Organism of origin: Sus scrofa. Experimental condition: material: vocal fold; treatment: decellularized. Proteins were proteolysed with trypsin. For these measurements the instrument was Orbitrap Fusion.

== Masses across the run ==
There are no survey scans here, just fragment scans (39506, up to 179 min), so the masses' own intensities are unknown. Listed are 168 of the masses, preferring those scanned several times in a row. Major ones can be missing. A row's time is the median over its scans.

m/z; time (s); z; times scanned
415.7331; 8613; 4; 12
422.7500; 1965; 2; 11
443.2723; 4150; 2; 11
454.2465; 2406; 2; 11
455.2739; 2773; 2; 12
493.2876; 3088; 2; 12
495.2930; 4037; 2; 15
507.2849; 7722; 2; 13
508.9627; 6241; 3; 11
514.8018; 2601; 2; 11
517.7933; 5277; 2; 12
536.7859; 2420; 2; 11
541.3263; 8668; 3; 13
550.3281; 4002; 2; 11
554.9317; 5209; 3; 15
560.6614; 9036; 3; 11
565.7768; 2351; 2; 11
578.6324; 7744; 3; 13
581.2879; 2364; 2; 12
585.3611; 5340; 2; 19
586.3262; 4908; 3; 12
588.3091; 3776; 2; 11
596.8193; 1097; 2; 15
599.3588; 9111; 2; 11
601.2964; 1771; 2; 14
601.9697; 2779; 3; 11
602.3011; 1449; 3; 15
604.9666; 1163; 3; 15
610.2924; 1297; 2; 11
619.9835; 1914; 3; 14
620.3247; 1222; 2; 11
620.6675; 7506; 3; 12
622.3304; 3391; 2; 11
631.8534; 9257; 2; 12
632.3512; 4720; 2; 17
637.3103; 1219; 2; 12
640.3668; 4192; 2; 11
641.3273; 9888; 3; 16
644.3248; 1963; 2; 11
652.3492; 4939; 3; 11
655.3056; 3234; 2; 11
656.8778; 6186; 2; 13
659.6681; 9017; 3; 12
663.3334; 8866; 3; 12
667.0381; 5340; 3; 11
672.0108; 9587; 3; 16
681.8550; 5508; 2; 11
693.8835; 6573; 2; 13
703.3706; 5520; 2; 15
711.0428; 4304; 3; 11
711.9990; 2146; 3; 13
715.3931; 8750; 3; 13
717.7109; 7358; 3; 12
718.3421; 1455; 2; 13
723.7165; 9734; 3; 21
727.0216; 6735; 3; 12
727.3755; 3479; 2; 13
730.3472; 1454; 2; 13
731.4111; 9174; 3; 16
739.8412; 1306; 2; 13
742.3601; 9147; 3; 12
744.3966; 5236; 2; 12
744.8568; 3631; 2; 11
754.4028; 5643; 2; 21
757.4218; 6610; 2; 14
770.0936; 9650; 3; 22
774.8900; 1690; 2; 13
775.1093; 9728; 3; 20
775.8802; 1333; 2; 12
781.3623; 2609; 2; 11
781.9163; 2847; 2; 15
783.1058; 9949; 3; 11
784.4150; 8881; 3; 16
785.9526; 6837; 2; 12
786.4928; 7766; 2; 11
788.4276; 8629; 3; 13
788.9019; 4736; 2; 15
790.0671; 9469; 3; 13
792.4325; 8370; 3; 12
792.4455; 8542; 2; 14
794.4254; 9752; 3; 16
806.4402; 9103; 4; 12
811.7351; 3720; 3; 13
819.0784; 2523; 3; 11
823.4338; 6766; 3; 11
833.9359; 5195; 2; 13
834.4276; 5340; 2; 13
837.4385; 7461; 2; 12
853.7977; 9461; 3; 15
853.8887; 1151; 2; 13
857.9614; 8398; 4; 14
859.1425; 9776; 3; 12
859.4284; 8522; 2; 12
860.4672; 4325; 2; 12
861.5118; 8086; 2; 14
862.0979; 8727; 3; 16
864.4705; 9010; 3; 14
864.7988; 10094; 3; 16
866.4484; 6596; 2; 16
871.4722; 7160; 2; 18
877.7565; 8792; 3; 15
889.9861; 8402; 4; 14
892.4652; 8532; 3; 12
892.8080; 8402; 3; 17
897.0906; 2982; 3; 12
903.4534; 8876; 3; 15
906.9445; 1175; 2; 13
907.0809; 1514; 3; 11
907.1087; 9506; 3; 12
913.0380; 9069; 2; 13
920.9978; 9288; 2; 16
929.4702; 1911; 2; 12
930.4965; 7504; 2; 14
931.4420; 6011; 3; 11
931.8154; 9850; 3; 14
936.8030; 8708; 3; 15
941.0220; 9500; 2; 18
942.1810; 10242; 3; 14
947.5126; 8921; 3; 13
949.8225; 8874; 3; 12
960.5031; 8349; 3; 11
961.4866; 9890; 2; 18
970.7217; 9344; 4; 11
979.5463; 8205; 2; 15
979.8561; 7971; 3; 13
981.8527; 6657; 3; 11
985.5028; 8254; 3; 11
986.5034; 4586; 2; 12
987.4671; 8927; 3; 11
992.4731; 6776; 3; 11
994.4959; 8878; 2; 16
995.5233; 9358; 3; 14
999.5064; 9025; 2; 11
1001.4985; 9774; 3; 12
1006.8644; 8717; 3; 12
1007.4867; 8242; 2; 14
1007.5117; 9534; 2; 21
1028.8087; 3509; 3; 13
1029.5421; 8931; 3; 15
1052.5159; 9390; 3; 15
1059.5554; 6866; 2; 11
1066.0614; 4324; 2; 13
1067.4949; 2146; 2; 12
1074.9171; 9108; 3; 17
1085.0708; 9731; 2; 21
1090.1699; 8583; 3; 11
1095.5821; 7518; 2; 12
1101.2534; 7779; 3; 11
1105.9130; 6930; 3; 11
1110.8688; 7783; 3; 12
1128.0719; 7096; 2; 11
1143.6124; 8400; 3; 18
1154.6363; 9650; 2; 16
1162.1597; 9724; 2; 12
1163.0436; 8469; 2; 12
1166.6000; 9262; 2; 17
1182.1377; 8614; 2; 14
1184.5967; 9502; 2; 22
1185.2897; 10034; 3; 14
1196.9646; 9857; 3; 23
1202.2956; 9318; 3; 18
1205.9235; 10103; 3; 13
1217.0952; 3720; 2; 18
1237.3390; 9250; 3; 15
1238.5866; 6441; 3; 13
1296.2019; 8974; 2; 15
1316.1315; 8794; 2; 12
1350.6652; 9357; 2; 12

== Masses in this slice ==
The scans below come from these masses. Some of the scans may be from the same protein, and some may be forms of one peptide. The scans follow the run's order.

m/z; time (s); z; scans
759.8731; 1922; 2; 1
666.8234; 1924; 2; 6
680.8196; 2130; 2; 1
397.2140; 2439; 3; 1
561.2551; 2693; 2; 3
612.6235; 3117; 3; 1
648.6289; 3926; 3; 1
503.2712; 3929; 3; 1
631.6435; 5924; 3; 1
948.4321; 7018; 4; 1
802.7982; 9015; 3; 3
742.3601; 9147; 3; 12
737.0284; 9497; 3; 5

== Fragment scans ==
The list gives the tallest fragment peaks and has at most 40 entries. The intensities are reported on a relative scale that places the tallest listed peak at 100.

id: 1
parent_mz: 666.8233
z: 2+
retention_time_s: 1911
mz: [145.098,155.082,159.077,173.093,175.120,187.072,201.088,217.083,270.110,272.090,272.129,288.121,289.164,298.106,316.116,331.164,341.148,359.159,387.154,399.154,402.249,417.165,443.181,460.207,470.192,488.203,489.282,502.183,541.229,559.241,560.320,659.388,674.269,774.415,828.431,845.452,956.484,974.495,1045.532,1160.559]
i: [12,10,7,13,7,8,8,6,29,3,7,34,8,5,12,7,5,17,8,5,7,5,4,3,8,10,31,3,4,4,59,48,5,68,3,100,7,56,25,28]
Shortlist:
1) ATDAEADVASLNR, 99%
Annotation: 145.098: a2, 155.082: b2-H2O, 159.077: internal AS, 173.093: b2, 175.120: y1, 187.072: internal DA, 201.088: internal AE, 217.083: internal TD, 270.110: b3-H2O, 288.121: b3, 289.164: y2, 298.106: internal DAE-H2O, 316.116: internal DAE, 331.164: a4, 341.148: b4-H2O, 359.159: b4, 387.154: internal DAEA, 402.249: y3, 417.165: internal TDAE, 460.207: a5, 470.192: b5-H2O, 488.203: b5, 489.282: y4, 541.229: b6-H2O, 559.241: b6, 560.320: y5, 659.388: y6, 674.269: b7, 774.415: y7, 828.431: y8-NH3, 845.452: y8, 956.484: y9-H2O, 974.495: y9, 1045.532: y10, 1160.559: y11

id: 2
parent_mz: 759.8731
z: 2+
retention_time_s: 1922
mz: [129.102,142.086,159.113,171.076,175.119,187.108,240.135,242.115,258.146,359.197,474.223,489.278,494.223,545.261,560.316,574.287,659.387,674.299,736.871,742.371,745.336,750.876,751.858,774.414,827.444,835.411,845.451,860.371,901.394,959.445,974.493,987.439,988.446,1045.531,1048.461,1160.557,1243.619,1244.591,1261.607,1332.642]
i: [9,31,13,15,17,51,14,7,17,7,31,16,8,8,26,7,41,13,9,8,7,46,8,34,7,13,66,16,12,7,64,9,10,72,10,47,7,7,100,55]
Relative to scan 1, this peptide measures about 186.10 Da heavier. Shared peaks include scan 1's y4, y5, y6, y7, y8, y9, y10 and y11. Shifted by that mass: scan 1's b2 to 359.197 (b3 here), b3 to 474.223 (b4 here), b4 to 545.261 (b5 here), b5 to 674.299 (b6 here), b6 to 745.336 (b7 here).
Shortlist:
1) K(cm)ATDAEADVASLNR, 75%
Annotation: 159.113: a1, 175.119: y1, 240.135: b2-H2O, 258.146: b2, 359.197: b3, 474.223: b4, 489.278: y4, 545.261: b5, 560.316: y5, 659.387: y6, 674.299: b6, 745.336: b7, 750.876: precursor-H2O 2+, 774.414: y7, 827.444: y8-H2O, 845.451: y8, 860.371: b8, 959.445: b9, 974.493: y9, 1045.531: y10, 1160.557: y11, 1244.591: y12-NH3, 1261.607: y12, 1332.642: y13

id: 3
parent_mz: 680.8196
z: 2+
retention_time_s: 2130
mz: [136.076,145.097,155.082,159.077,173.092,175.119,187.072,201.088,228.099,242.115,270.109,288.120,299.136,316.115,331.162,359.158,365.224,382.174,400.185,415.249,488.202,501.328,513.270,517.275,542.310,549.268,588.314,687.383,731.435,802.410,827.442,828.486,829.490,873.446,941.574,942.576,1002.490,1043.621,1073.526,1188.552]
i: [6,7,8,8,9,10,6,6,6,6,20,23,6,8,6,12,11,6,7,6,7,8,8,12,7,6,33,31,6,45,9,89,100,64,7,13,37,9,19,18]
Compared with scan 1, the neutral mass is about 27.99 Da heavier. Recurring here: scan 1's b2, b3, b4, b5 and y1. Moved by the same mass: that scan's y4 to 517.275, y5 to 588.314, y6 to 687.383, y7 to 802.410, y8 to 873.446.
Shortlist:
1) ATDAEADVAS(fo)LNR, 85%
Annotation: 145.097: a2, 155.082: b2-H2O, 159.077: internal DA-CO, 173.092: b2, 175.119: y1, 187.072: internal DA, 201.088: internal AE, 270.109: b3-H2O, 288.120: b3, 316.115: internal DAE, 331.162: a4, 359.158: b4, 488.202: b5, 517.275: y4, 588.314: y5, 687.383: y6, 802.410: y7, 873.446: y8, 1002.490: y9, 1073.526: y10, 1188.552: y11

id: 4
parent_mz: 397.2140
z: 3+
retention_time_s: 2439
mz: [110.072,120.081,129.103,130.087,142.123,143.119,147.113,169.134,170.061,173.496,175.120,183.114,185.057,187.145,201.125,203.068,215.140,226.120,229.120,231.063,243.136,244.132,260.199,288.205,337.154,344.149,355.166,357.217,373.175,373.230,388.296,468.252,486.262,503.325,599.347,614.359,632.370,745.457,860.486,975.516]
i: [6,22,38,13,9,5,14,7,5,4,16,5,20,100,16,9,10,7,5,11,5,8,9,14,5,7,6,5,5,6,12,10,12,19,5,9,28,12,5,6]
Shortlist:
1) TIDDLEDKLK, 99%
Annotation: 129.103: y1-H2O, 130.087: y1-NH3, 147.113: y1, 187.145: a2, 201.125: internal ID-CO, 203.068: internal DD-CO, 215.140: b2, 229.120: internal ID, 231.063: internal DD, 243.136: internal LE, 244.132: internal DK, 260.199: y2, 344.149: internal IDD, 355.166: internal EDK-H2O, 357.217: internal DKL, 373.175: internal EDK, 373.230: y6 2+, 388.296: y3, 486.262: internal LEDK, 503.325: y4, 614.359: y5-H2O, 632.370: y5, 745.457: y6, 860.486: y7, 975.516: y8

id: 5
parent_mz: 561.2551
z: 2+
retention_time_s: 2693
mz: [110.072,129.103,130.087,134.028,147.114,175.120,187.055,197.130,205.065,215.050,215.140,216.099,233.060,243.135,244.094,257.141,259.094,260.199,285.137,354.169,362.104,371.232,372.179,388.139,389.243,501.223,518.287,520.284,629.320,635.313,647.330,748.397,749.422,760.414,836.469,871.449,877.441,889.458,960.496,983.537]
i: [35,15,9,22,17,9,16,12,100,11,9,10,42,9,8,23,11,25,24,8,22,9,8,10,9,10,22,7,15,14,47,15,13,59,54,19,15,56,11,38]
Shortlist:
1) C(cm)AELEEELK, 99%
Annotation: 129.103: y1-H2O, 130.087: y1-NH3, 134.028: a1, 147.114: y1, 205.065: a2, 215.050: b2-H2O, 215.140: internal EL-CO, 233.060: b2, 243.135: internal EL, 259.094: internal EE, 260.199: y2, 354.169: internal ELE-H2O, 362.104: b3, 371.232: y3-H2O, 372.179: internal ELE, 388.139: internal EEE, 389.243: y3, 501.223: internal ELEE, 518.287: y4, 629.320: y5-H2O, 647.330: y5, 760.414: y6, 871.449: y7-H2O, 889.458: y7, 960.496: y8
Another precursor seems to contribute: NEEIDEMIK, charge 2, m/z 560.76; its peaks: 244.094: b2, 520.284: y4, 635.313: y5, 748.397: y6, 877.441: y7

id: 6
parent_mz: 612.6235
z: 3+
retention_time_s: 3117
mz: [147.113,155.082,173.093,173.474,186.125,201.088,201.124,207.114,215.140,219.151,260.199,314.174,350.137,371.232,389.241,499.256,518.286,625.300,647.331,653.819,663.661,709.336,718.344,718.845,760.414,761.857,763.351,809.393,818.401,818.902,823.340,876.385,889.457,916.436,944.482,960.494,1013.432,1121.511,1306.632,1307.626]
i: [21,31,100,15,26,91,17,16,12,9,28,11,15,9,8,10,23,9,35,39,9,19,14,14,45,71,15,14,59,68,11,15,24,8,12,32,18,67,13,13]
Compared with scan 5, the neutral mass is about 714.35 Da heavier. Shared peaks include scan 5's y1, y2, y3, y4, y5, y6, y7 and y8.
Shortlist:
1) AELSEGKC(cm)AELEEELK, 99%
Annotation: 147.113: y1, 173.093: a2, 186.125: internal GK, 201.088: b2, 201.124: internal LS, 260.199: y2, 314.174: b3, 371.232: y3-H2O, 389.241: y3, 518.286: y4, 625.300: y10 2+, 647.331: y5, 653.819: y11 2+, 709.336: y12-H2O 2+, 718.344: y12 2+, 718.845: y12 2+ M+1, 760.414: y6, 761.857: y13 2+, 809.393: y14-H2O 2+, 818.401: y14 2+, 818.902: y14 2+ M+1, 876.385: b8, 889.457: y7, 960.494: y8, 1121.511: y9, 1306.632: y11, 1307.626: y11 M+1

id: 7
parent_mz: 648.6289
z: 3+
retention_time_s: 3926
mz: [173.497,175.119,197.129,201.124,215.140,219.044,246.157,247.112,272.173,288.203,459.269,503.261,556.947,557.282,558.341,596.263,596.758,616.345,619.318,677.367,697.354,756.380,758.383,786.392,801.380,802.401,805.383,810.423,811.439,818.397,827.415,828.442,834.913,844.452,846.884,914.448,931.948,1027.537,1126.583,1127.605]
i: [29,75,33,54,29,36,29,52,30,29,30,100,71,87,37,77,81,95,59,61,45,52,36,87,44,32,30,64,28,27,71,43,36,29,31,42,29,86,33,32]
Shortlist:
1) C(cm)GGPGC(cm)GGLVTVAHSAWQK, 99%
Annotation: 219.044: b2, 556.947: y16 3+, 557.282: y16 3+ M+1, 619.318: y5, 677.367: y13 2+, 756.380: y6, 786.392: y15 2+, 827.415: y7, 834.913: y16 2+, 1027.537: y9, 1126.583: y10

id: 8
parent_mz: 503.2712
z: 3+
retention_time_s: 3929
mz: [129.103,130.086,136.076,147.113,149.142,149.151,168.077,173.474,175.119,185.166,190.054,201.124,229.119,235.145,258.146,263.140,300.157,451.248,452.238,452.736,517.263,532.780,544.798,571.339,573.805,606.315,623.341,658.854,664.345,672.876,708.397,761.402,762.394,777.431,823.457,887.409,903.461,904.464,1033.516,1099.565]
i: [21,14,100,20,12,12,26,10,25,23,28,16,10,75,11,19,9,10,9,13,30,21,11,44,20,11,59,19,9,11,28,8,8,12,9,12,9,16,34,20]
Shortlist:
1) YVVLPRPVC(cm)FEK, 90%
Annotation: 129.103: y1-H2O, 130.086: y1-NH3, 136.076: imm Y, 147.113: y1, 235.145: a2, 258.146: y2-H2O, 263.140: b2, 517.263: y8 2+, 573.805: y9 2+, 623.341: y10 2+, 672.876: y11 2+, 1033.516: y8

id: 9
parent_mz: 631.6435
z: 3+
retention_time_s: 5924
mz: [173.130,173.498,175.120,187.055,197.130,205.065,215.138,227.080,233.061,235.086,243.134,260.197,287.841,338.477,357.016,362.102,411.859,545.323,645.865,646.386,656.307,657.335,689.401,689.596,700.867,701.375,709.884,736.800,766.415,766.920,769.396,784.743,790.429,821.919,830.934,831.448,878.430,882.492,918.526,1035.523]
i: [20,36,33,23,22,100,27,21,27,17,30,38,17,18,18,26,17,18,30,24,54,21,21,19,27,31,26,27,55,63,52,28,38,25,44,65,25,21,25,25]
Relative to scan 5, the neutral mass is about 771.41 Da heavier. Shared peaks include that scan's b2, b3 and y2. Moved by the same mass: that scan's y1 to 918.526 (y8 here).
Shortlist:
1) C(cm)AELEEELKTVTNN(deam)LK, 70%
2) C(cm)AELEEELKTVTN(deam)NLK, 15%
The doubt is over which residue is modified.
Annotation for the leading candidate: 205.065: a2, 233.061: b2, 260.197: y2, 362.102: b3, 700.867: y12-H2O 2+, 701.375: y12-H2O 2+ M+1, 766.415: y13 2+, 766.920: y13 2+ M+1, 790.429: y7, 830.934: y14 2+, 918.526: y8

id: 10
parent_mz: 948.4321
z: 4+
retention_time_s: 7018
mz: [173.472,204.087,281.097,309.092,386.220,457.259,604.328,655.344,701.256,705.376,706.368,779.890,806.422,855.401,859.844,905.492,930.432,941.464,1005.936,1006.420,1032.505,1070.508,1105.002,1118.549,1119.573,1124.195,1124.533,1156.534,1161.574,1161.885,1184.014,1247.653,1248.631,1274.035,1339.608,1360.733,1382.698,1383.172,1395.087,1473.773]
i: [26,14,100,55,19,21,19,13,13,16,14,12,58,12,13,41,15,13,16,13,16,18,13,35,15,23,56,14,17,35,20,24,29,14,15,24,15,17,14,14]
Shortlist:
1) C(cm)FIC(cm)NSQDPYHETLNPDSHLIENVVTTFAPNR, 90%
Annotation: 281.097: a2, 309.092: b2, 386.220: y3, 457.259: y4, 604.328: y5, 705.376: y6, 806.422: y7, 905.492: y8, 1119.573: y20 2+, 1161.574: y30 3+, 1247.653: y11, 1360.733: y12, 1382.698: y24 2+

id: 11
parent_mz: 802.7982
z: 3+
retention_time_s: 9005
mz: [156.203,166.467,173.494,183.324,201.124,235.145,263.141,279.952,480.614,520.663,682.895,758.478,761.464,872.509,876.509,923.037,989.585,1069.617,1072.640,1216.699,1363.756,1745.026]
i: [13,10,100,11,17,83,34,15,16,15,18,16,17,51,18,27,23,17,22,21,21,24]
Shortlist:
1) YVSLVTPVALFNLIDTFPLRK, 90%
Annotation: 201.124: internal SL, 235.145: a2, 263.141: b2, 761.464: y6, 872.509: y15 2+, 876.509: y7, 923.037: y16 2+, 989.585: y8, 1072.640: y19 2+, 1216.699: y10, 1363.756: y11

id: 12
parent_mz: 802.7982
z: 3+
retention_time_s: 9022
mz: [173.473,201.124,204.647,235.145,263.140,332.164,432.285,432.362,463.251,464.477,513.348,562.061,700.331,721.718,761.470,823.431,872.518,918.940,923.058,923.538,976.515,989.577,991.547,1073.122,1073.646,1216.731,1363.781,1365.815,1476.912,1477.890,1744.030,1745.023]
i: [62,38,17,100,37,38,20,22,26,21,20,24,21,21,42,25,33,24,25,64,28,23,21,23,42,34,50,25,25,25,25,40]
Same precursor as scan 11 and at about the same time. Shared peaks include that scan's b2, y6, y8, y11 and y15 2+.
Shortlist:
1) YVSLVTPVALFNLIDTFPLRK, 90%
Annotation: 235.145: a2, 263.140: b2, 332.164: b3-H2O, 463.251: b4, 513.348: y4, 761.470: y6, 872.518: y15 2+, 989.577: y8, 1363.781: y11, 1744.030: y15, 1745.023: y15 M+1

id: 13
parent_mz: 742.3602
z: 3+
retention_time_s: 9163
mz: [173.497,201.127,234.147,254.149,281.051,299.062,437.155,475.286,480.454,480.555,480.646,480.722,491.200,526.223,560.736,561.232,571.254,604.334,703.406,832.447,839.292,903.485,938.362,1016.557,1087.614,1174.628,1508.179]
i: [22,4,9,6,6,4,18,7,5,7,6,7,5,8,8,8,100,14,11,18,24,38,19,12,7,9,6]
Shortlist:
1) AM(ox)DFDQDVLSALAEVEQLSK, 99%
Annotation: 201.127: internal LS, 234.147: y2, 475.286: y4, 604.334: y5, 703.406: y6, 832.447: y7, 839.292: b7, 903.485: y8, 938.362: b8, 1016.557: y9, 1087.614: y10, 1174.628: y11

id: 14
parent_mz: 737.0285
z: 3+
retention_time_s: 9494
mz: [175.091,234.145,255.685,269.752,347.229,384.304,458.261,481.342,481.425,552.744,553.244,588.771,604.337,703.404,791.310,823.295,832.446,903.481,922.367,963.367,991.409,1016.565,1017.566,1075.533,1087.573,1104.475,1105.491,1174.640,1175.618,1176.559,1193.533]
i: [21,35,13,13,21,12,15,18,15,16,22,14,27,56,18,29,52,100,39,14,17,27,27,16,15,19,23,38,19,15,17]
Relative to scan 13, this peptide measures about 16.00 Da lighter. The peaks in common include scan 13's y2, y5, y6, y7, y8, y9 and y11. Moved by the same mass: that scan's b7 to 823.295, b8 to 922.367.
Shortlist:
1) AMDFDQDVLSALAEVEQLSK, 99%
Annotation: 175.091: a2, 234.145: y2, 347.229: y3, 458.261: y4-NH3, 604.337: y5, 703.404: y6, 823.295: b7, 832.446: y7, 903.481: y8, 922.367: b8, 1016.565: y9, 1017.566: y9 M+1, 1104.475: b10-H2O, 1174.640: y11, 1193.533: b11

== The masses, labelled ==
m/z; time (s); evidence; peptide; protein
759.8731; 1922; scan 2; K(cm)ATDAEADVASLNR (uncertain); TPM1, if the peptide is right
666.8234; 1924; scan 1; ATDAEADVASLNR; TPM1
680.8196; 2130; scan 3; ATDAEADVAS(fo)LNR; TPM1
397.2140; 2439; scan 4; TIDDLEDKLK; a variant or close relative of TPM1
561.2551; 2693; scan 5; C(cm)AELEEELK; TPM1
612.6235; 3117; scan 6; AELSEGKC(cm)AELEEELK; TPM1
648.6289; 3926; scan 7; C(cm)GGPGC(cm)GGLVTVAHSAWQK; Laminin subunit beta-1 (A0A8D1QYF3)
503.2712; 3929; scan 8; YVVLPRPVC(cm)FEK; Laminin subunit beta-1 (A0A8D1QYF3)
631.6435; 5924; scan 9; C(cm)AELEEELKTVTNN(deam)LK (site uncertain); TPM1
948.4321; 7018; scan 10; C(cm)FIC(cm)NSQDPYHETLNPDSHLIENVVTTFAPNR; Laminin subunit beta-1 (A0A8D1QYF3)
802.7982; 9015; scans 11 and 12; YVSLVTPVALFNLIDTFPLRK; Sushi repeat-containing protein SRPX isoform 1 (A0A480EGI8)
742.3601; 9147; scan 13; AM(ox)DFDQDVLSALAEVEQLSK; Laminin subunit beta-1 (A0A8D1QYF3)
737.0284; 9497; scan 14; AMDFDQDVLSALAEVEQLSK; Laminin subunit beta-1 (A0A8D1QYF3)

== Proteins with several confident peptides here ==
- Scans 1, 3, 4, 5, 6 and 9: 5 peptides of Tropomyosin alpha-4 chain (TPM1, A0A4X1TY88) or of its close relatives. Scan 2 may belong here too.
- Scans 7, 8, 10, 13 and 14: 4 peptides of Laminin subunit beta-1 (A0A8D1QYF3). These scans cover residues 170-201, 757-768 and 1519-1557 of its 1848 residues.